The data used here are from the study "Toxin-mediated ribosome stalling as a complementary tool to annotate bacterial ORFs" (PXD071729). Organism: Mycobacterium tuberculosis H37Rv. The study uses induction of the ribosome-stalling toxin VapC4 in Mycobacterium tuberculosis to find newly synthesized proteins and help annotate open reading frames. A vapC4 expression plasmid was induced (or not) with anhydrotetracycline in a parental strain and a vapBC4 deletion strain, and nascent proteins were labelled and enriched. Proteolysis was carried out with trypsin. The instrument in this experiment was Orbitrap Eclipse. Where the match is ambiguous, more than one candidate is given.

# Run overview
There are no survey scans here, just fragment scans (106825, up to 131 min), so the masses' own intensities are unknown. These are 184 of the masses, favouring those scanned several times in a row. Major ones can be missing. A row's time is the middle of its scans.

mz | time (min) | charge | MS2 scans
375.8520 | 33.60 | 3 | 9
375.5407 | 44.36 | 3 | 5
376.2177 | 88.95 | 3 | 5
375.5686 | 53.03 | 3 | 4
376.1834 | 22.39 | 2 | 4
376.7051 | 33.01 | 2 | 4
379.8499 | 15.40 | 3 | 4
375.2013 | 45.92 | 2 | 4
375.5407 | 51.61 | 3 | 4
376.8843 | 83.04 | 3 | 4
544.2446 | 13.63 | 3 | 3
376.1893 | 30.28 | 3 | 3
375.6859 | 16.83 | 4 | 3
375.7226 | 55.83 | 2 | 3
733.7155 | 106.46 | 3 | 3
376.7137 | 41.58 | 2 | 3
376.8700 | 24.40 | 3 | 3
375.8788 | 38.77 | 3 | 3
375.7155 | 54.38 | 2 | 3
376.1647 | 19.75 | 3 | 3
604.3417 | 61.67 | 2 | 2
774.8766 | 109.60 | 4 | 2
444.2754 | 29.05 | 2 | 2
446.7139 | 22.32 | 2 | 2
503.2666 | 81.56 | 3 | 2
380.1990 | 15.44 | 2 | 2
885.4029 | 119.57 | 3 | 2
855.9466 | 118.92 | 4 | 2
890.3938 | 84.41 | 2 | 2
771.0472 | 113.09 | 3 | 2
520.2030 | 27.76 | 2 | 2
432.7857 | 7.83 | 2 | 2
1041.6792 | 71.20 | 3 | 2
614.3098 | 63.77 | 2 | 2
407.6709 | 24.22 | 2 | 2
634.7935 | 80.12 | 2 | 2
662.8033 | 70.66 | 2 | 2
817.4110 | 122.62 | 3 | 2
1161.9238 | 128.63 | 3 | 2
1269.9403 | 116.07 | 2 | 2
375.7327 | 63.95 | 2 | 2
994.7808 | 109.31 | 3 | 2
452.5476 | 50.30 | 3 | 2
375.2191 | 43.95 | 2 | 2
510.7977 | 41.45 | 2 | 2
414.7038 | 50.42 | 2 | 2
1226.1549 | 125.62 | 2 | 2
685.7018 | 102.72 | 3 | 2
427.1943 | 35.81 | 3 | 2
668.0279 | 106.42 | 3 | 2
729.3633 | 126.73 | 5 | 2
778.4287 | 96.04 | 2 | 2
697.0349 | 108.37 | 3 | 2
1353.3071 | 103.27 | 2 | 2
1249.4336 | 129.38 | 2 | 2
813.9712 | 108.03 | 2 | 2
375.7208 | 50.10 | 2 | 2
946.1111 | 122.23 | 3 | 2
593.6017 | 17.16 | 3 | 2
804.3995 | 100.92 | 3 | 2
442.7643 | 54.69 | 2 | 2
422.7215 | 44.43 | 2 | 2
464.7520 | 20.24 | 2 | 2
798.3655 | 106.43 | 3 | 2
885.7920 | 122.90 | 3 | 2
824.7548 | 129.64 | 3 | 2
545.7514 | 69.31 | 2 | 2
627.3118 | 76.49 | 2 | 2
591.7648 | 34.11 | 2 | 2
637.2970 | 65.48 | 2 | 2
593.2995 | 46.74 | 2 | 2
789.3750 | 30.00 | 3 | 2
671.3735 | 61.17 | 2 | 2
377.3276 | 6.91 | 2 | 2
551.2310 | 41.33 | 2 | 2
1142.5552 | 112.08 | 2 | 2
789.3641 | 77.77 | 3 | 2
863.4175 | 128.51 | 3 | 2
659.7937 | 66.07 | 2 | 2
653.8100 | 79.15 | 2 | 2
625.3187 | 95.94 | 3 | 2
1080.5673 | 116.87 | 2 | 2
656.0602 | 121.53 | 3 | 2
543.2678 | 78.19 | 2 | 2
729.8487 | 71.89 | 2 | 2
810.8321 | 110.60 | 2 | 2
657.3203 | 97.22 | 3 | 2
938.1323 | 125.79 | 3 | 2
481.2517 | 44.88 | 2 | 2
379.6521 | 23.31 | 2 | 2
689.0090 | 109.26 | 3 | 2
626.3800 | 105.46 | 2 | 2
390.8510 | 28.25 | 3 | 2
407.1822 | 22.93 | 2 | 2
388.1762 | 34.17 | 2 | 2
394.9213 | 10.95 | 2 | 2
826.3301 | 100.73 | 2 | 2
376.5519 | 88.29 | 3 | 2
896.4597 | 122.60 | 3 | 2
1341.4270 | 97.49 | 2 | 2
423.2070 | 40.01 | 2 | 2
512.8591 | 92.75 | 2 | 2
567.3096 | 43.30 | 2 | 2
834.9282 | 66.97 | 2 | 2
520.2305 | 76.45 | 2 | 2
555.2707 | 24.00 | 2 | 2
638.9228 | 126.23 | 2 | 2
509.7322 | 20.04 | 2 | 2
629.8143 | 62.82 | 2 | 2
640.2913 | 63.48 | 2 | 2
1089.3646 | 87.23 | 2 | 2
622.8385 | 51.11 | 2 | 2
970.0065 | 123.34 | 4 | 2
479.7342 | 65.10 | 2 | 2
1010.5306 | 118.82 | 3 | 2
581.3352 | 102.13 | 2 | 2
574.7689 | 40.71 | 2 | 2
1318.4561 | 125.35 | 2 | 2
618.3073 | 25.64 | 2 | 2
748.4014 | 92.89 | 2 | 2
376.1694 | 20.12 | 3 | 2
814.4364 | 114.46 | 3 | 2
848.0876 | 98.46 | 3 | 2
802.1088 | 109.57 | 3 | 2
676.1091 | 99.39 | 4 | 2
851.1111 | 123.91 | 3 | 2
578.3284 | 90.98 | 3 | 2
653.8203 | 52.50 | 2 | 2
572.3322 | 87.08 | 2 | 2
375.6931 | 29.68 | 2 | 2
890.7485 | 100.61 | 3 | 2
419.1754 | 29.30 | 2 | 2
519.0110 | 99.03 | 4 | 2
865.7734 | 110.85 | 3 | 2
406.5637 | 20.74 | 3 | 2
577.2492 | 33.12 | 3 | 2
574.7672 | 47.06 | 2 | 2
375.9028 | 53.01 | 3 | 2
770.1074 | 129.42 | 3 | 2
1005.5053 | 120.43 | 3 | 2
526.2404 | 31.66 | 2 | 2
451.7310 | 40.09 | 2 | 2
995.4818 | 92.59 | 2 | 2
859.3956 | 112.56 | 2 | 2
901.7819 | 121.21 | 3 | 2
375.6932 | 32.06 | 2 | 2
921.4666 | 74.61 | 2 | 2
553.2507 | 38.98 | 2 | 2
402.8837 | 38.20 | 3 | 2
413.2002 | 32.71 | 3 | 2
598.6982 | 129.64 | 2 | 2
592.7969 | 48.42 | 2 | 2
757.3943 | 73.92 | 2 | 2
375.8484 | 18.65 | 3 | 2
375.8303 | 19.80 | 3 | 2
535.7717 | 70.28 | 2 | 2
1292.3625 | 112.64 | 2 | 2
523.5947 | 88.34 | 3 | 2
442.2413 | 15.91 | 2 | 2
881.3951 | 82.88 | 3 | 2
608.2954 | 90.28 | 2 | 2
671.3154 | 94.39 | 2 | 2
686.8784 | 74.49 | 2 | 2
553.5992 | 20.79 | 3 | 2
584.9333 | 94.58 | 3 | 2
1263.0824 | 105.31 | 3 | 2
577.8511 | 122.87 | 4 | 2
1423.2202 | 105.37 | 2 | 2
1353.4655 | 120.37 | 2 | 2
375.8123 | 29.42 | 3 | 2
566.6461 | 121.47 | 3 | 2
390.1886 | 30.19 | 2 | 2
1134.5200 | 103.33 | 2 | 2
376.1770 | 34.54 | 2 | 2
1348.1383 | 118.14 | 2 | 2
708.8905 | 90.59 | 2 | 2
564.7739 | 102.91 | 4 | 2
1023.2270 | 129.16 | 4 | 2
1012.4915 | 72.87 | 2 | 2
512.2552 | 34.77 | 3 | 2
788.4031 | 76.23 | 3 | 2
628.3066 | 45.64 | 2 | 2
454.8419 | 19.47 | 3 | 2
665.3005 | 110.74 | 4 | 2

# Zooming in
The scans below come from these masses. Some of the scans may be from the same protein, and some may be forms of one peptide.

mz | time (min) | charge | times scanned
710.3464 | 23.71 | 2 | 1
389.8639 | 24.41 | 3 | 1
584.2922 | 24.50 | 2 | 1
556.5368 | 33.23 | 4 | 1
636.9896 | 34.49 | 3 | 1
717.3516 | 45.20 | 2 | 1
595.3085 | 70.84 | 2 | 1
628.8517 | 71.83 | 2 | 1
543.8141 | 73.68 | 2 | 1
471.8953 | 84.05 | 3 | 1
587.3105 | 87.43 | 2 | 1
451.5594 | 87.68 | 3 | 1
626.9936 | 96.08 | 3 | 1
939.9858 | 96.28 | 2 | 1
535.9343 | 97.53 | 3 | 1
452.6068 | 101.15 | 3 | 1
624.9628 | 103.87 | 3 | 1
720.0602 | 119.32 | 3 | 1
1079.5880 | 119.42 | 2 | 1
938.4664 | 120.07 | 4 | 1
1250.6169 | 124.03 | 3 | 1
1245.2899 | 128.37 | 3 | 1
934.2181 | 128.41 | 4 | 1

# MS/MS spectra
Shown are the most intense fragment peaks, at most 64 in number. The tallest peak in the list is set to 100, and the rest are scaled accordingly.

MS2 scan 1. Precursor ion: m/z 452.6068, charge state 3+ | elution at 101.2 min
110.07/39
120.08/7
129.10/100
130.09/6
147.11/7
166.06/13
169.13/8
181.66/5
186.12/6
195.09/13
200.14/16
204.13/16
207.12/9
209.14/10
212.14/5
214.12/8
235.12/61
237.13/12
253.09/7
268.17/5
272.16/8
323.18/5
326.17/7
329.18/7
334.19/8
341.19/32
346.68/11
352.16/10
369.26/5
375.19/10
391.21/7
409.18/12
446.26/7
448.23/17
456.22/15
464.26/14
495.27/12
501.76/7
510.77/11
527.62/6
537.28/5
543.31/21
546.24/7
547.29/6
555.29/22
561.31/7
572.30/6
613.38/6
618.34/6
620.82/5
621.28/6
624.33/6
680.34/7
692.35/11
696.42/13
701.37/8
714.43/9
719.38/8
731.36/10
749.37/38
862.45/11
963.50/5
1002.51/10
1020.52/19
Proposed sequence: LRVPFTVPVEAK - 90%
Identified fragments: 120.08 [immonium F], 129.10 [y1-H2O+], 130.09 [y1-NH3+], 147.11 [y1+], 200.14 [y2-H2O+], 272.16 [y5++], 329.18 [y3-H2O+], 369.26 [b3+], 446.26 [y4+], 543.31 [y5+], 613.38 [b5+], 696.42 [b6-H2O+], 714.43 [b6+]
Likely also present: TKPHVNIGTIGHVDHGK [z=4] - 204.13 [y2+], 341.19 [y3+], 456.22 [y4+], 464.26 [b4+], 555.29 [y5+], 692.35 [y6+], 749.37 [y7+], 862.45 [y8+], 963.50 [y9+], 1020.52 [y10+]

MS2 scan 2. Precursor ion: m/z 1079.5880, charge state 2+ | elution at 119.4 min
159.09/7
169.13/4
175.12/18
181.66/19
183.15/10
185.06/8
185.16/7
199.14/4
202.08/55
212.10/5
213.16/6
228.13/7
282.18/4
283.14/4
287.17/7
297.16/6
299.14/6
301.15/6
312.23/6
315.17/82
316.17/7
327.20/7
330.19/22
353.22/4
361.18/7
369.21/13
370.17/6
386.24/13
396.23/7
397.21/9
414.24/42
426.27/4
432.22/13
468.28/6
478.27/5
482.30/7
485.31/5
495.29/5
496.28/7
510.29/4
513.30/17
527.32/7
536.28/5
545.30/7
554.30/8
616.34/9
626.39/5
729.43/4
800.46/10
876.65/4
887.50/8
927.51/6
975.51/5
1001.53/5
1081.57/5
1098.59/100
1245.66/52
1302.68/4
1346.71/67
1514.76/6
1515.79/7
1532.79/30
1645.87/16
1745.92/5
Proposed sequence: SNLVVLWTFPNSALAIAGER - 99%
Identified fragments: 159.09 [immonium W], 175.12 [y1+], 185.06 [b2-NH3+], 185.16 [LV-CO internal], 199.14 [VV internal], 202.08 [b2+], 212.10 [PN internal], 213.16 [LV internal], 228.13 [NL internal], 287.17 [a3+], 297.16 [b3-H2O+], 299.14 [PNS internal], 312.23 [LVV internal], 315.17 [b3+], 327.20 [NLV internal], 361.18 [y3+], 370.17 [PNSA internal], 386.24 [a4+], 396.23 [b4-H2O+], 397.21 [b4-NH3+], 414.24 [b4+], 426.27 [NLVV internal], 432.22 [y4+], 485.31 [a5+], 495.29 [b5-H2O+], 496.28 [b5-NH3+], 513.30 [b5+], 545.30 [y5+], 554.30 [PNSALA internal], 616.34 [y6+], 626.39 [b6+], 729.43 [y7+], 800.46 [y8+], 887.50 [y9+], 1001.53 [y10+], 1081.57 [y11-NH3+], 1098.59 [y11+], 1245.66 [y12+], 1346.71 [y13+], 1514.76 [y14-H2O+], 1532.79 [y14+], 1645.87 [y15+]

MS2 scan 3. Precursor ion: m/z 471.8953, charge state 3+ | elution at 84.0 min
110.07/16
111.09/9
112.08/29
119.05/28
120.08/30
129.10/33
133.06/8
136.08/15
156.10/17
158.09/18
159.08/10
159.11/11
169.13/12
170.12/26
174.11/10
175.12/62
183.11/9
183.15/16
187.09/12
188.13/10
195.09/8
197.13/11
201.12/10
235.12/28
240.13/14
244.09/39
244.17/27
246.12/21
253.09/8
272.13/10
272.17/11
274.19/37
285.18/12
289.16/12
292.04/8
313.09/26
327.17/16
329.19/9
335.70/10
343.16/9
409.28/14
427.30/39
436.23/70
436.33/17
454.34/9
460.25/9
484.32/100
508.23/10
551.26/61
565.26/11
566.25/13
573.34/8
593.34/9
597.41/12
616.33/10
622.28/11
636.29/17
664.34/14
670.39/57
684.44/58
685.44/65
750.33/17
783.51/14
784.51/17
Proposed sequence: GAPHMAANLDFNR - 99%
Identified fragments: 110.07 [immonium H], 120.08 [immonium F], 158.09 [y1-NH3+], 175.12 [y1+], 272.13 [y2-NH3+], 289.16 [y2+], 343.16 [NLD internal], 436.23 [y3+], 508.23 [PHMAA internal], 551.26 [y4+], 565.26 [b6+], 622.28 [PHMAAN internal], 636.29 [b7+], 664.34 [y5+], 750.33 [b8+]
Likely also present: ASVSIPVLR [z=2] - 159.08 [b2+], 484.32 [y4+], 597.41 [y5+], 684.44 [y6+], 783.51 [y7+]

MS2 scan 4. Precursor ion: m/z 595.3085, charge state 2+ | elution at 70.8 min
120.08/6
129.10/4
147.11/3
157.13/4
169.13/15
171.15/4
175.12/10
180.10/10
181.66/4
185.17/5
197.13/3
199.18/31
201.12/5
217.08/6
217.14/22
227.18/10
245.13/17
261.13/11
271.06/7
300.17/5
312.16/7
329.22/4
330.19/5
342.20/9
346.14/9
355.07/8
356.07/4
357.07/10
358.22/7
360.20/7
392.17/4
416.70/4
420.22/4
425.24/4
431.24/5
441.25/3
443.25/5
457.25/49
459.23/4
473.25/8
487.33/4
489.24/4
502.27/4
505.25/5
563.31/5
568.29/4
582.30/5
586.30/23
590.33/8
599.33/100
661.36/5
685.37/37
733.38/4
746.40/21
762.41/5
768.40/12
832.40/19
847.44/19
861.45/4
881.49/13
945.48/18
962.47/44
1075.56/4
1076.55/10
Proposed sequence: LMLM[Oxidation]VEPGAGR - 99%
Identified fragments: 175.12 [y1+], 217.14 [a2+], 245.13 [b2+], 358.22 [b3+], 360.20 [y4+], 392.17 [MLM[Oxidation] internal], 416.70 [y8++], 441.25 [y9-CH4SO++], 457.25 [y5+], 473.25 [y9++], 489.24 [LM[Oxidation]VE internal], 505.25 [b4+], 568.29 [y6-H2O+], 586.30 [y6+], 685.37 [y7+], 768.40 [y8-CH4SO+], 832.40 [y8+], 881.49 [y9-CH4SO+], 945.48 [y9+]
Likely also present: LLDTFPAGAGAR [z=2] - 227.18 [b2+], 342.20 [b3+], 431.24 [y5+], 443.25 [b4+], 502.27 [y6+], 599.33 [y7+], 847.44 [y9+], 962.47 [y10+], 1075.56 [y11+]

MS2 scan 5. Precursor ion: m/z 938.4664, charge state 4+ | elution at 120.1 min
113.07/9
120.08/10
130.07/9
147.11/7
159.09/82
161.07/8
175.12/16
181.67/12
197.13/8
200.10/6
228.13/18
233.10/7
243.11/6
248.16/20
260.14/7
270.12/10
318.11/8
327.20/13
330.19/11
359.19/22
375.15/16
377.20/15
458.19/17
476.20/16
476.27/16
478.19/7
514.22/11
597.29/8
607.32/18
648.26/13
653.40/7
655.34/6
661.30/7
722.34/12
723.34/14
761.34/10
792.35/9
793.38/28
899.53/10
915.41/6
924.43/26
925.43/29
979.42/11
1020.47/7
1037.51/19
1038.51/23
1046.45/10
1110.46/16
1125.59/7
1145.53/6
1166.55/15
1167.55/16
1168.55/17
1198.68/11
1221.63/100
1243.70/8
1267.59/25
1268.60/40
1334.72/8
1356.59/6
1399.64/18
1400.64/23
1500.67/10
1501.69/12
Proposed sequence: VQVLGGVLTTPELAADAAATAQTSQFVMAM[Oxidation]INDEDR picked at isotope +1 - 85%
Identified fragments: 120.08 [immonium F], 175.12 [y1+], 228.13 [b2+], 327.20 [b3+], 648.26 [y5+], 653.40 [b7+], 761.34 [y6+], 979.42 [y8+], 1046.45 [y9-CH4SO+], 1110.46 [y9+], 1145.53 [y10-CH4SO+], 1356.59 [y11+]

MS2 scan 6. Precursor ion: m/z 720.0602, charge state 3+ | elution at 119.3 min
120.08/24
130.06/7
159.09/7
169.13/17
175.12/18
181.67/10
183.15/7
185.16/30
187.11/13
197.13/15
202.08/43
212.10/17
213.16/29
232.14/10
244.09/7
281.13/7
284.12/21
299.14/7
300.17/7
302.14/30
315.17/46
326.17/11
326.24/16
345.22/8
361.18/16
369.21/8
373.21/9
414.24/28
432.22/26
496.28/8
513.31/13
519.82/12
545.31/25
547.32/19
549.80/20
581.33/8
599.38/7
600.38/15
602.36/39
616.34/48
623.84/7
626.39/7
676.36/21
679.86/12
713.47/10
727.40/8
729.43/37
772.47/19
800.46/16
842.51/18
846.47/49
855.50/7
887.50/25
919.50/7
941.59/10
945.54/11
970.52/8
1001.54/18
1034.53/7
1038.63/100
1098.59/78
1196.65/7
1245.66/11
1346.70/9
Same neutral mass as scan 2, in a different charge state and at about the same time. The peaks in common include that scan's y6+, y7+, y8+, y9+, y10+, y11+, y12+ and y13+.
Proposed sequence: SNLVVLWTFPNSALAIAGER - 99%
Identified fragments: 120.08 [immonium F], 159.09 [immonium W], 175.12 [y1+], 185.16 [LV-CO internal], 202.08 [b2+], 212.10 [PN internal], 213.16 [LV internal], 281.13 [PNS-H2O internal], 299.14 [PNS internal], 300.17 [LW internal], 315.17 [b3+], 361.18 [y3+], 414.24 [b4+], 432.22 [y4+], 496.28 [b5-NH3+], 513.31 [b5+], 545.31 [y5+], 549.80 [y11++], 616.34 [y6+], 626.39 [b6+], 729.43 [y7+], 800.46 [y8+], 887.50 [y9+], 1001.54 [y10+], 1098.59 [y11+], 1245.66 [y12+], 1346.70 [y13+]

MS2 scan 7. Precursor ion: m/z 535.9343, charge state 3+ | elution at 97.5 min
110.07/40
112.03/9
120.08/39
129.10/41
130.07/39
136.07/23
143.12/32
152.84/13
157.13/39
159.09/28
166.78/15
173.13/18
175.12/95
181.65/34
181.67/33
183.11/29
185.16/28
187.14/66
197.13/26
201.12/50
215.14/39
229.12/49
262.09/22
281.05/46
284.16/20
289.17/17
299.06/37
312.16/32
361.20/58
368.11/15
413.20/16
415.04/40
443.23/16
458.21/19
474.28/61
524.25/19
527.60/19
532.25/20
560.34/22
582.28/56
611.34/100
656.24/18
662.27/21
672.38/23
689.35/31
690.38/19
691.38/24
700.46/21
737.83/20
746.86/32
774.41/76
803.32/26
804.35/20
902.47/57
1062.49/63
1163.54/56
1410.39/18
Proposed sequence: IDTLTC[Carbamidomethyl]QYHLWR - 99%
Identified fragments: 110.07 [immonium H], 136.07 [immonium Y], 159.09 [immonium W], 175.12 [y1+], 187.14 [TL-CO internal], 197.13 [TL-H2O internal], 201.12 [a2+], 215.14 [TL internal], 229.12 [b2+], 262.09 [TC[Carbamidomethyl] internal], 312.16 [b3-H2O+], 361.20 [y2+], 443.23 [y6-NH3++], 474.28 [y3+], 582.28 [y8++], 611.34 [y4+], 689.35 [y10++], 746.86 [y11++], 774.41 [y5+], 902.47 [y6+], 1062.49 [y7+], 1163.54 [y8+]

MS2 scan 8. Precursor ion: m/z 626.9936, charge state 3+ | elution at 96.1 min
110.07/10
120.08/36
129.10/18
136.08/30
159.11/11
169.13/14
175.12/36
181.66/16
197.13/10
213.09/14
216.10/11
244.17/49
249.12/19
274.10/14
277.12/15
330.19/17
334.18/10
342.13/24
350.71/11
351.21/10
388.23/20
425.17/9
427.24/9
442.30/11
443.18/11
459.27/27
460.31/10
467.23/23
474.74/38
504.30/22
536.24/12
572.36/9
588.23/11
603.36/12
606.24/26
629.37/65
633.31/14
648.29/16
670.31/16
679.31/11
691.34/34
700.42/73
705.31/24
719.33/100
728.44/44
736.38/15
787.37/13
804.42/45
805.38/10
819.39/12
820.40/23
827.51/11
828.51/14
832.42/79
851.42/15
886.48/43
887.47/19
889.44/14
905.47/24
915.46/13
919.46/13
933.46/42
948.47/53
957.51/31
Proposed sequence: TGDYVTVSVAGEPVMVVR - 90%
Identified fragments: 136.08 [immonium Y], 175.12 [y1+], 274.10 [b3+], 350.71 [y6++], 504.30 [y4+], 536.24 [b5+], 603.36 [y5+], 700.42 [y6+], 805.38 [b8-H2O+], 886.48 [y8+], 957.51 [y9+]

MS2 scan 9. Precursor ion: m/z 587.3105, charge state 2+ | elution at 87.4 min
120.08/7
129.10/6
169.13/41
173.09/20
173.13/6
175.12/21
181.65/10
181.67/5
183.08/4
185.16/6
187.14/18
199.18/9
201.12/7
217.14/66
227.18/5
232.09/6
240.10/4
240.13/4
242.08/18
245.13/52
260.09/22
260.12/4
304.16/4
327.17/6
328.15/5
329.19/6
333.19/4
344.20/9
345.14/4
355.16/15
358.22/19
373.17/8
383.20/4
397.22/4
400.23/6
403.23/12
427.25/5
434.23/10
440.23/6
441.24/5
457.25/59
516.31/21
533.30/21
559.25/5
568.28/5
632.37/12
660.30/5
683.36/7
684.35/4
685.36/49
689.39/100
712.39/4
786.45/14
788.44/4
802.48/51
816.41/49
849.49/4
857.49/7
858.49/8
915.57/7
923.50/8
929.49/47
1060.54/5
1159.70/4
Compared with scan 4, this peptide measures about 16.00 Da lighter. Shared peaks include that scan's b2+, b3+, y1+, y5+ and y7+. Moved by the same mass: scan 4's y8+ to 816.41, y9+ to 929.49.
Proposed sequence: LMLMVEPGAGR - 99%
Identified fragments: 175.12 [y1+], 217.14 [a2+], 245.13 [b2+], 344.20 [LMV internal], 355.16 [EPGA internal], 358.22 [b3+], 440.23 [y5-NH3+], 457.25 [y5+], 568.28 [y6-H2O+], 685.36 [y7+], 816.41 [y8+], 929.49 [y9+], 1060.54 [y10+]
Likely also present: DGSLLGVVTASR [z=2] - 260.09 [b3+], 333.19 [y3+], 373.17 [b4+], 434.23 [y4+], 533.30 [y5+], 632.37 [y6+], 689.39 [y7+], 802.48 [y8+], 915.57 [y9+]

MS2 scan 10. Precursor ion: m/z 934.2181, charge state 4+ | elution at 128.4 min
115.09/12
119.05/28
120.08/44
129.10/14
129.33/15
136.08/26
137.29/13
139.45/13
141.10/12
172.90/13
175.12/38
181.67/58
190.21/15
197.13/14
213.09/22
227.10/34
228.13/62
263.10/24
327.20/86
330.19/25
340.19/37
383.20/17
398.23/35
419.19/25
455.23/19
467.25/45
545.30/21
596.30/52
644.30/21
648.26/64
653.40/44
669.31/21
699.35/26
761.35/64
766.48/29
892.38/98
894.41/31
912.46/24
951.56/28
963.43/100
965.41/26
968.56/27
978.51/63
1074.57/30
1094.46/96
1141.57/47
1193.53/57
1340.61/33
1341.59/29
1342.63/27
Proposed sequence: VQVLGGVLTTPELAADAAATAQTSQFVMAMINDEDR - 90%
Identified fragments: 120.08 [immonium F], 175.12 [y1+], 227.10 [PE internal], 228.13 [b2+], 327.20 [b3+], 340.19 [PEL internal], 419.19 [y3+], 648.26 [y5+], 653.40 [b7+], 761.35 [y6+], 766.48 [b8+], 892.38 [y7+], 951.56 [b10-NH3+], 963.43 [y8+], 968.56 [b10+], 1094.46 [y9+], 1193.53 [y10+], 1340.61 [y11+]

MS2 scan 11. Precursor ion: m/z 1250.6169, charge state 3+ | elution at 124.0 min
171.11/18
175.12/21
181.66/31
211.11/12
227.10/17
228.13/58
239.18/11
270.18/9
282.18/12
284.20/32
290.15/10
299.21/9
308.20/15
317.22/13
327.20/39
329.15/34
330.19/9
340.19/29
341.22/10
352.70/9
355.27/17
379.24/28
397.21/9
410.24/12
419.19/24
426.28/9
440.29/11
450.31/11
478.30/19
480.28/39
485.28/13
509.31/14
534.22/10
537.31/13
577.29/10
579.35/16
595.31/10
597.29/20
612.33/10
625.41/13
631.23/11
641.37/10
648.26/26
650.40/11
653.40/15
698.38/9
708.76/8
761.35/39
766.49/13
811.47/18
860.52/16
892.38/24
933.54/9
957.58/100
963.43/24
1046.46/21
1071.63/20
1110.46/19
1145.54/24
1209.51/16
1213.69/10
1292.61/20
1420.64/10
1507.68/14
Relative to scan 10, the neutral mass is about 15.99 Da heavier. The peaks in common include scan 10's b7+, b8+, y1+, y3+, y5+, y6+, y7+ and y8+. Moved by the same mass: that scan's y9+ to 1110.46, y10+ to 1209.51.
Proposed sequence: VQVLGGVLTTPELAADAAATAQTSQFVM[Oxidation]AMINDEDR - 90%
Identified fragments: 175.12 [y1+], 211.11 [b2-NH3+], 228.13 [b2+], 270.18 [VLG internal], 290.15 [y2+], 299.21 [a3+], 327.20 [b3+], 329.15 [AADA internal], 340.19 [PEL internal], 341.22 [QVL internal], 419.19 [y3+], 440.29 [b4+], 480.28 [b5-NH3+], 534.22 [y4+], 537.31 [b6-NH3+], 597.29 [PELAAD internal], 625.41 [a7+], 631.23 [y5-NH3+], 648.26 [y5+], 653.40 [b7+], 761.35 [y6+], 766.49 [b8+], 892.38 [y7+], 963.43 [y8+], 1046.46 [y9-CH4SO+], 1110.46 [y9+], 1145.54 [y10-CH4SO+], 1209.51 [y10+]

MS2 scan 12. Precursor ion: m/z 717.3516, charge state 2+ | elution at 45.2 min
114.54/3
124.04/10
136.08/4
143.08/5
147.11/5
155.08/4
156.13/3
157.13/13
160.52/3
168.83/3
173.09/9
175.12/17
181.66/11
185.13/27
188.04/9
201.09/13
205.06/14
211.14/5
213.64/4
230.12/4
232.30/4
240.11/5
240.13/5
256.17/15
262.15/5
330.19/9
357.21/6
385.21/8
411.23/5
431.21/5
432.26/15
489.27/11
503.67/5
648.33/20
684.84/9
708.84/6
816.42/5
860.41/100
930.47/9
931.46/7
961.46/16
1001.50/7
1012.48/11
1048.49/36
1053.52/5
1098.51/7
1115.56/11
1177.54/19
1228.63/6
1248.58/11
Proposed sequence: GM[Oxidation]LNANNNVDNLK picked at isotope +1 - 90%
Identified fragments: 147.11 [y1+], 205.06 [b2+], 357.21 [y3-NH3+], 489.27 [y4+], 816.42 [y7+], 930.47 [y8+], 1001.50 [y9+], 1098.51 [y10-NH3+], 1115.56 [y10+], 1228.63 [y11+]

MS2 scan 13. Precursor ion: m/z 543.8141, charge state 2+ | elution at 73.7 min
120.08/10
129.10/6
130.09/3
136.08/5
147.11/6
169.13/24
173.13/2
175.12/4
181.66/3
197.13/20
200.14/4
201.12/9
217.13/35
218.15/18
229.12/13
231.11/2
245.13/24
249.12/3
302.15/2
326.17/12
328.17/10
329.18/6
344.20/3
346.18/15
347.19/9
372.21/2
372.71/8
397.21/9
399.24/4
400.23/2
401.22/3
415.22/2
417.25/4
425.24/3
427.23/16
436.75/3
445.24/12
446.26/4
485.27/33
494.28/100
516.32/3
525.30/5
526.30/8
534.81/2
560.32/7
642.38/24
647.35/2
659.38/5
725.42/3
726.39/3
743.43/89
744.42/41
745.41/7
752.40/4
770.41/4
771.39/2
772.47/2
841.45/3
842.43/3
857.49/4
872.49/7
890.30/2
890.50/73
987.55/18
Compared with scan 1, this peptide measures about 269.18 Da lighter. Shared peaks include that scan's y1+. Shifted by that mass: that scan's b5+ to 344.20 (b3+ here), b6+ to 445.24 (b4+ here).
Proposed sequence: VPFTVPVEAK - 99%
Identified fragments: 120.08 [immonium F], 129.10 [y1-H2O+], 130.09 [y1-NH3+], 147.11 [y1+], 169.13 [a2+], 197.13 [b2+], 200.14 [y2-H2O+], 201.12 [y2-NH3+], 217.13 [PF-CO internal], 218.15 [y2+], 229.12 [VE internal], 231.11 [FT-H2O internal], 245.13 [PF internal], 249.12 [FT internal], 326.17 [PVE internal], 328.17 [PFT-H2O internal], 329.18 [y3-H2O+], 344.20 [b3+], 346.18 [PFT internal], 347.19 [y3+], 397.21 [PVEA internal], 417.25 [a4+], 425.24 [VPVE internal], 427.23 [b4-H2O+], 436.75 [y8-H2O++], 445.24 [b4+], 485.27 [y9-H2O++], 494.28 [y9++], 525.30 [y5-H2O+], 526.30 [b5-H2O+], 534.81 [parent-H2O++], 642.38 [y6+], 725.42 [y7-H2O+], 743.43 [y7+], 872.49 [y8-H2O+], 890.50 [y8+], 987.55 [y9+]

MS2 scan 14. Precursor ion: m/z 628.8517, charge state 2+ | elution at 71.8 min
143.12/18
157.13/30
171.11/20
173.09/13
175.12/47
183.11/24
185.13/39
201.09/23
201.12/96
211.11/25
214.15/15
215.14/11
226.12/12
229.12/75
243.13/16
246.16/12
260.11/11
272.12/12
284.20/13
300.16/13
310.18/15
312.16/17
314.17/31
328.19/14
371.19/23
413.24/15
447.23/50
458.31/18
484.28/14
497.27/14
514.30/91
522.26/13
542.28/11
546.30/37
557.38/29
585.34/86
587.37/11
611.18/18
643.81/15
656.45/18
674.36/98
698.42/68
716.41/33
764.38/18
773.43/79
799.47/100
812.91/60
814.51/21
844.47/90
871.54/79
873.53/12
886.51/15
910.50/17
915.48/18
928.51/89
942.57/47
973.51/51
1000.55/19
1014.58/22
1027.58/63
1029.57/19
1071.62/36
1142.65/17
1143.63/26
Proposed sequence: LGLEAVQVGAGSR - 99%
Identified fragments: 143.12 [a2+], 171.11 [b2+], 175.12 [y1+], 284.20 [b3+], 300.16 [GLE internal], 371.19 [GLEA internal], 413.24 [b4+], 447.23 [y5+], 484.28 [b5+], 546.30 [y6+], 674.36 [y7+], 773.43 [y8+], 844.47 [y9+], 973.51 [y10+]
Likely also present: IAEAGGTVVLVAR [z=2] - 185.13 [b2+], 246.16 [y2+], 314.17 [b3+], 458.31 [y4+], 557.38 [y5+], 656.45 [y6+], 814.51 [y8+], 871.54 [y9+], 942.57 [y10+], 1071.62 [y11+], 1142.65 [y12+]

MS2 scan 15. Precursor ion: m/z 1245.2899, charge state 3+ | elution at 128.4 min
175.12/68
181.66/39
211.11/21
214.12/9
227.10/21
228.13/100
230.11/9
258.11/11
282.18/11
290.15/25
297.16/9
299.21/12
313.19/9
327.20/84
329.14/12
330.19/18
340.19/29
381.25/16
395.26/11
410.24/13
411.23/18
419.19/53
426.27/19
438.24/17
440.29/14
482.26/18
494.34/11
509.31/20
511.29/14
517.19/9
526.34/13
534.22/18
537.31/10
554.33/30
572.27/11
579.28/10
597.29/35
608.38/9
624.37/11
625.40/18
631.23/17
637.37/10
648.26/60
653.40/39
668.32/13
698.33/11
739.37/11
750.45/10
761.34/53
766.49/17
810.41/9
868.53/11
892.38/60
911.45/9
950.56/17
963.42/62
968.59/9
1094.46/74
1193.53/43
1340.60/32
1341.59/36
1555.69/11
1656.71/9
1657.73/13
Same neutral mass as scan 10, in a different charge state and at about the same time. The peaks in common include that scan's y3+, y5+, y6+, y7+, y8+, y9+, y10+ and y11+.
Proposed sequence: VQVLGGVLTTPELAADAAATAQTSQFVMAMINDEDR - 99%
Identified fragments: 175.12 [y1+], 211.11 [b2-NH3+], 214.12 [GGV internal], 227.10 [PE internal], 228.13 [b2+], 230.11 [QT internal], 258.11 [AAD internal], 290.15 [y2+], 299.21 [a3+], 327.20 [b3+], 329.14 [AADA internal], 340.19 [PEL internal], 411.23 [PELA internal], 419.19 [y3+], 440.29 [b4+], 482.26 [PELAA internal], 517.19 [y4-NH3+], 526.34 [a6+], 534.22 [y4+], 537.31 [b6-NH3+], 554.33 [b6+], 597.29 [PELAAD internal], 631.23 [y5-NH3+], 648.26 [y5+], 653.40 [b7+], 761.34 [y6+], 766.49 [b8+], 892.38 [y7+], 950.56 [b10-H2O+], 963.42 [y8+], 968.59 [b10+], 1094.46 [y9+], 1193.53 [y10+], 1340.60 [y11+], 1341.59 [y11+ isotope], 1555.69 [y13+]

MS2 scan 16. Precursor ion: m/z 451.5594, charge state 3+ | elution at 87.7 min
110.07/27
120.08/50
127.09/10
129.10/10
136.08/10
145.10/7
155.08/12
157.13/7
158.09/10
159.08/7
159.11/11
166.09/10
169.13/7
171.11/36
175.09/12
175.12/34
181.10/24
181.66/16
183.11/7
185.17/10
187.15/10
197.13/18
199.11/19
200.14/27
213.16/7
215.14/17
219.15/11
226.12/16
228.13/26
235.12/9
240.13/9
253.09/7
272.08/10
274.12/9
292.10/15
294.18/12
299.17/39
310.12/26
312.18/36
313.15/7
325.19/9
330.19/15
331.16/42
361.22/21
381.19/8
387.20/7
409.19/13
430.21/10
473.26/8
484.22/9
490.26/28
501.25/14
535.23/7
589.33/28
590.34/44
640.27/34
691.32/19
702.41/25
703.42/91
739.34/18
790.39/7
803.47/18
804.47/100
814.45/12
Proposed sequence: NLAMALVGDHPGAS - 99%
Identified fragments: 110.07 [immonium H], 159.08 [y2-H2O+], 200.14 [a2+], 226.12 [PGA internal], 228.13 [b2+], 274.12 [AMA internal], 299.17 [b3+], 310.12 [GDH internal], 313.15 [y4-H2O+], 331.16 [y4+], 409.19 [VGDH internal], 430.21 [b4+], 473.26 [a5+], 484.22 [b5-NH3+], 501.25 [b5+], 640.27 [y7+], 739.34 [y8+]

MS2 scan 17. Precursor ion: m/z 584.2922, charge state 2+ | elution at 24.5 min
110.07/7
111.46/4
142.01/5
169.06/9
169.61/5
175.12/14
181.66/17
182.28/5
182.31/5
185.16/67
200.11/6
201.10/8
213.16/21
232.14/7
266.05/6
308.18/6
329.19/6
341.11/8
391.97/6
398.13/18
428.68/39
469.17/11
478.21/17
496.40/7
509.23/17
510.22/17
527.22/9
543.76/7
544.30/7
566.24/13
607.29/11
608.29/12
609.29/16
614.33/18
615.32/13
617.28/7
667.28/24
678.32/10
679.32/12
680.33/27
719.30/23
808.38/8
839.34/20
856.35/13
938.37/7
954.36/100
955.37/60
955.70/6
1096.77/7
Proposed sequence: VIVHEDENGR - 99%
Identified fragments: 110.07 [immonium H], 175.12 [y1+], 185.16 [a2+], 213.16 [b2+], 232.14 [y2+], 428.68 [y7++], 478.21 [y8++], 719.30 [y6+], 839.34 [y7-NH3+], 856.35 [y7+]

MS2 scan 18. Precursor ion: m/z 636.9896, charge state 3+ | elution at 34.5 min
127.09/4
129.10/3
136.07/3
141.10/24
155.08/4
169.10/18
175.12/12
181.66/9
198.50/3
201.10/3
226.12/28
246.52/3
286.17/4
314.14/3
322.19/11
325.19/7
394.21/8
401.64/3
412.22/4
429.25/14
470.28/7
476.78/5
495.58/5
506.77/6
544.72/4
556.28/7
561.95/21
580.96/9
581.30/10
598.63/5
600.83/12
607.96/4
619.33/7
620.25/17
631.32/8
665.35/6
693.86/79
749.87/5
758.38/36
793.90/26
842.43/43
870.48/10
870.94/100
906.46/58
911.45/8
Proposed sequence: PAGPAEGESSRPAQGAATVR - 99%
Identified fragments: 127.09 [GP-CO internal], 141.10 [a2+], 155.08 [GP internal], 169.10 [b2+], 175.12 [y1+], 226.12 [b3+], 394.21 [b5+], 429.25 [y4-NH3+], 561.95 [y17+++], 580.96 [y18+++], 581.30 [y18+++ isotope], 600.83 [y12++], 665.35 [y13++], 693.86 [y14++], 749.87 [y15-NH3++], 758.38 [y15++], 793.90 [y16++], 842.43 [y17++], 870.48 [y9+], 870.94 [y18++], 906.46 [y19++]

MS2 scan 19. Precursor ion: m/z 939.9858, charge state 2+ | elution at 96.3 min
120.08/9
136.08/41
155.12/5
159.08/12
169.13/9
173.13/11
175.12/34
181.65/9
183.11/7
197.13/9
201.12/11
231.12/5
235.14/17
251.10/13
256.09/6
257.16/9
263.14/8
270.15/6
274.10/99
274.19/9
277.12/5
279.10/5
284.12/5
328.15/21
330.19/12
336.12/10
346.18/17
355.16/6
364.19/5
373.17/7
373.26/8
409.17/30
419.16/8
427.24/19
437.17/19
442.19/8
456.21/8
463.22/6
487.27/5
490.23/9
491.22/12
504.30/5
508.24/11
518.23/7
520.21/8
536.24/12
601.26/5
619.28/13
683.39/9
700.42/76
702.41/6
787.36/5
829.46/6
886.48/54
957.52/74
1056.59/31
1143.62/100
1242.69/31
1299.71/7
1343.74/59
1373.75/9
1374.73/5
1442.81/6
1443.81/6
Same neutral mass as scan 8, at another charge and at about the same time. Shared peaks include scan 8's b3+, b5+, y1+, y4+, y6+, y8+ and y9+.
Proposed sequence: TGDYVTVSVAGEPVMVVR - 99%
Identified fragments: 136.08 [immonium Y], 159.08 [b2+], 169.13 [PV-CO internal], 173.13 [VT-CO internal], 175.12 [y1+], 183.11 [VT-H2O internal], 197.13 [PV internal], 201.12 [VT internal], 231.12 [VM internal], 235.14 [YV-CO internal], 251.10 [DY-CO internal], 256.09 [b3-H2O+], 257.16 [y2-NH3+], 263.14 [YV internal], 274.10 [b3+], 274.19 [y2+], 279.10 [DY internal], 284.12 [GEP internal], 336.12 [GDY internal], 346.18 [YVT-H2O internal], 355.16 [AGEP internal], 364.19 [YVT internal], 373.26 [y3+], 409.17 [a4+], 419.16 [b4-H2O+], 427.24 [PVMV internal], 437.17 [b4+], 487.27 [y4-NH3+], 504.30 [y4+], 508.24 [a5+], 518.23 [b5-H2O+], 536.24 [b5+], 619.28 [b6-H2O+], 683.39 [y6-NH3+], 700.42 [y6+], 829.46 [y7+], 886.48 [y8+], 957.52 [y9+], 1056.59 [y10+], 1143.62 [y11+], 1242.69 [y12+], 1343.74 [y13+], 1442.81 [y14+], 1443.81 [y14+ isotope]

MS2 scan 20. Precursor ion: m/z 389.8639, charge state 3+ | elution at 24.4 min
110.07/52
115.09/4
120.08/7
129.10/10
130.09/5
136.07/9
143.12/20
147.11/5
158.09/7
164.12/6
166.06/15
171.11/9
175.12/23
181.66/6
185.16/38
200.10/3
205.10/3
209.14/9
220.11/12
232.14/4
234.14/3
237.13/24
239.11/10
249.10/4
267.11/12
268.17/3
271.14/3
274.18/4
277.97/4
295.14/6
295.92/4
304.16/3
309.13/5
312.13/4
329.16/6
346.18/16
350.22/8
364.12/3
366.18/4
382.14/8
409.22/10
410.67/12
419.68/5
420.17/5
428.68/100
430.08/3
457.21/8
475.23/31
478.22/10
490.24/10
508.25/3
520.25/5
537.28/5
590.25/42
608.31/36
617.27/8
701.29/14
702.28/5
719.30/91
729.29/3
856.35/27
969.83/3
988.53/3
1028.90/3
Same neutral mass as scan 17, at another charge and at about the same time. Shared peaks include that scan's y1+, y2+, y6+, y7+, y7++ and y8++.
Proposed sequence: VIVHEDENGR - 99%
Identified fragments: 110.07 [immonium H], 158.09 [y1-NH3+], 175.12 [y1+], 185.16 [a2+], 209.14 [VH-CO internal], 232.14 [y2+], 237.13 [VH internal], 239.11 [HE-CO internal], 249.10 [HE-H2O internal], 267.11 [HE internal], 329.16 [y3-NH3+], 346.18 [y3+], 350.22 [IVH internal], 364.12 [HED-H2O internal], 366.18 [VHE internal], 382.14 [HED internal], 419.68 [y7-H2O++], 420.17 [y7-NH3++], 428.68 [y7++], 457.21 [y4-H2O+], 475.23 [y4+], 478.22 [y8++], 590.25 [y5+], 701.29 [y6-H2O+], 719.30 [y6+], 856.35 [y7+]

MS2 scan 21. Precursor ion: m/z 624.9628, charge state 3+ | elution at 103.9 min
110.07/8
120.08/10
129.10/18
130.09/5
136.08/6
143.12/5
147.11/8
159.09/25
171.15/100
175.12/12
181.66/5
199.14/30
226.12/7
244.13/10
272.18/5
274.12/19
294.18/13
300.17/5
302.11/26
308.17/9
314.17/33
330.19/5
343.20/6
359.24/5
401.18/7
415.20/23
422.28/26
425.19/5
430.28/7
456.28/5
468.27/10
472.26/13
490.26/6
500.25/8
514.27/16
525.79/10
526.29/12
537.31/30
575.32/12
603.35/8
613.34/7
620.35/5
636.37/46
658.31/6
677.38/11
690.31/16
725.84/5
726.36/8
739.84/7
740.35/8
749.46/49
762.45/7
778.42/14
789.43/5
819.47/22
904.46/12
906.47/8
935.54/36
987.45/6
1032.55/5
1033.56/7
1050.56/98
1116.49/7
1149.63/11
Proposed sequence: LGEMVQVESWSHEWR - 60%
Identified fragments: 110.07 [immonium H], 143.12 [a2+], 159.09 [immonium W], 175.12 [y1+], 987.45 [y7+], 1116.49 [y8+]
Likely also present: VVDWLVDKFK [z=2] - 147.11 [y1+], 199.14 [b2+], 294.18 [y2+], 314.17 [b3+], 422.28 [y3+], 500.25 [b4+], 537.31 [y4+], 613.34 [b5+], 636.37 [y5+], 749.46 [y6+], 935.54 [y7+], 1050.56 [y8+], 1149.63 [y9+]

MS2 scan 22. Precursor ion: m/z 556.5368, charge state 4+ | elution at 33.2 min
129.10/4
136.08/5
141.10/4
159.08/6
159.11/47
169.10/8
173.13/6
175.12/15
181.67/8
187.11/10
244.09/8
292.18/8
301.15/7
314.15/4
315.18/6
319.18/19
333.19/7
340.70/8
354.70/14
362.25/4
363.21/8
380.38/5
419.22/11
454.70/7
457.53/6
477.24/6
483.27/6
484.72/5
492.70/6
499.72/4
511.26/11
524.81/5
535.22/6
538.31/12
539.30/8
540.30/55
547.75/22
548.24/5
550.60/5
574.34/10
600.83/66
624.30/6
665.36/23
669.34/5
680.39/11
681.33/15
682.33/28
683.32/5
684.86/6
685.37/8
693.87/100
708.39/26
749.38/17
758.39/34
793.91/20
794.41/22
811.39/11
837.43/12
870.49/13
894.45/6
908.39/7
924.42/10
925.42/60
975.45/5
Relative to scan 18, the neutral mass is about 314.17 Da heavier. Shared peaks include that scan's y1+, y9+, y12++, y13++, y14++, y15++ and y16++. Shifted by that mass: scan 18's b2+ to 483.27 (b5+ here), b3+ to 540.30 (b6+ here), b5+ to 708.39 (b8+ here).
Proposed sequence: ASRPAGPAEGESSRPAQGAATVR - 99%
Identified fragments: 159.08 [b2+], 175.12 [y1+], 301.15 [GAAT internal], 315.18 [b3+], 319.18 [b7++], 354.70 [b8++], 419.22 [b9++], 483.27 [b5+], 540.30 [b6+], 574.34 [y6+], 600.83 [y12++], 665.36 [y13++], 684.86 [y14-H2O++], 685.37 [y7-NH3+], 693.87 [y14++], 708.39 [b8+], 749.38 [y15-H2O++], 758.39 [y15++], 793.91 [y16++], 794.41 [y16++ isotope], 837.43 [b9+], 870.49 [y9+], 894.45 [b10+]

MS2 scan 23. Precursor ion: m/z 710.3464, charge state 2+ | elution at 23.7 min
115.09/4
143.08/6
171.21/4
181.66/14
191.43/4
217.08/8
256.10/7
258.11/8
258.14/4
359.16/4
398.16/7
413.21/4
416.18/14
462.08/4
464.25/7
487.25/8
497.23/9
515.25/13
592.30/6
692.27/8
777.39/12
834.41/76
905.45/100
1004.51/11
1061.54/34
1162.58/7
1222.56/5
Proposed sequence: AADTGVAGGQQSTTR - 99%
Identified fragments: 115.09 [a2+], 143.08 [b2+], 217.08 [DT internal], 258.11 [b3+], 359.16 [b4+], 398.16 [b5-H2O+], 416.18 [b5+], 464.25 [y4+], 487.25 [a6+], 497.23 [b6-H2O+], 515.25 [b6+], 592.30 [y5+], 777.39 [y7+], 834.41 [y8+], 905.45 [y9+], 1004.51 [y10+], 1061.54 [y11+], 1162.58 [y12+]

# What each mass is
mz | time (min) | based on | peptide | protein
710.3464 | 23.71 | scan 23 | AADTGVAGGQQSTTR | Conserved hypothetical Mce associated alanine and valine rich protein (I6X7G4)
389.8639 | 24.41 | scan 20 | VIVHEDENGR | Conserved hypothetical Mce associated alanine and valine rich protein (I6X7G4)
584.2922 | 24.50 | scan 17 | VIVHEDENGR | Conserved hypothetical Mce associated alanine and valine rich protein (I6X7G4)
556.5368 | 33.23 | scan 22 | ASRPAGPAEGESSRPAQGAATVR | Conserved hypothetical Mce associated alanine and valine rich protein (I6X7G4)
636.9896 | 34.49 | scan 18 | PAGPAEGESSRPAQGAATVR | Conserved hypothetical Mce associated alanine and valine rich protein (I6X7G4)
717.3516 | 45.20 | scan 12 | GM[Oxidation]LNANNNVDNLK picked at isotope +1 | Conserved hypothetical Mce associated alanine and valine rich protein (I6X7G4)
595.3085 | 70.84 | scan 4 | LMLM[Oxidation]VEPGAGR | Possible dioxygenase (O53311)
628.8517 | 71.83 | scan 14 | LGLEAVQVGAGSR | Possible dioxygenase (O53311)
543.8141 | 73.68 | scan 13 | VPFTVPVEAK | Possible dioxygenase (O53311)
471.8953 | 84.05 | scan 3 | GAPHMAANLDFNR | Possible dioxygenase (O53311)
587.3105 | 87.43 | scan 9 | LMLMVEPGAGR | Possible dioxygenase (O53311)
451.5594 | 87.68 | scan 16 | NLAMALVGDHPGAS | Possible dioxygenase (O53311)
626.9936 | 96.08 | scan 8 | TGDYVTVSVAGEPVMVVR | Possible dioxygenase (O53311)
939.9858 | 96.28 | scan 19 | TGDYVTVSVAGEPVMVVR | Possible dioxygenase (O53311)
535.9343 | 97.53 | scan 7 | IDTLTC[Carbamidomethyl]QYHLWR | Possible dioxygenase (O53311)
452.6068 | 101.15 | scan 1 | LRVPFTVPVEAK | Possible dioxygenase (O53311)
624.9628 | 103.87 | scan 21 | LGEMVQVESWSHEWR (uncertain) | Possible dioxygenase (O53311), if the peptide is right
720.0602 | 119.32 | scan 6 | SNLVVLWTFPNSALAIAGER | Possible dioxygenase (O53311)
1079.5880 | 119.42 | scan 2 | SNLVVLWTFPNSALAIAGER | Possible dioxygenase (O53311)
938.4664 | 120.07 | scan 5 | VQVLGGVLTTPELAADAAATAQTSQFVMAM[Oxidation]INDEDR picked at isotope +1 | Possible dioxygenase (O53311)
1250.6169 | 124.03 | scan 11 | VQVLGGVLTTPELAADAAATAQTSQFVM[Oxidation]AMINDEDR | Possible dioxygenase (O53311)
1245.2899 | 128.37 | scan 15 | VQVLGGVLTTPELAADAAATAQTSQFVMAMINDEDR | Possible dioxygenase (O53311)
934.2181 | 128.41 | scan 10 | VQVLGGVLTTPELAADAAATAQTSQFVMAMINDEDR | Possible dioxygenase (O53311)

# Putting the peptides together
- Scans 1, 2, 3, 4, 5, 6, 7, 8, 9, 10, 11, 13, 14, 15, 16 and 19: 10 peptides of Possible dioxygenase (Rv3161c, O53311). These scans cover residues 65-82, 99-121, 130-142, 246-257, 267-286, 300-348 and 369-382 of its 382 residues. Scan 21 may belong here too.
- Scans 12, 17, 18, 20, 22 and 23: 5 peptides of Conserved hypothetical Mce associated alanine and valine rich protein (Rv3493c, I6X7G4). These scans cover residues 2-16, 22-44, 152-164 and 220-229 of its 242 residues.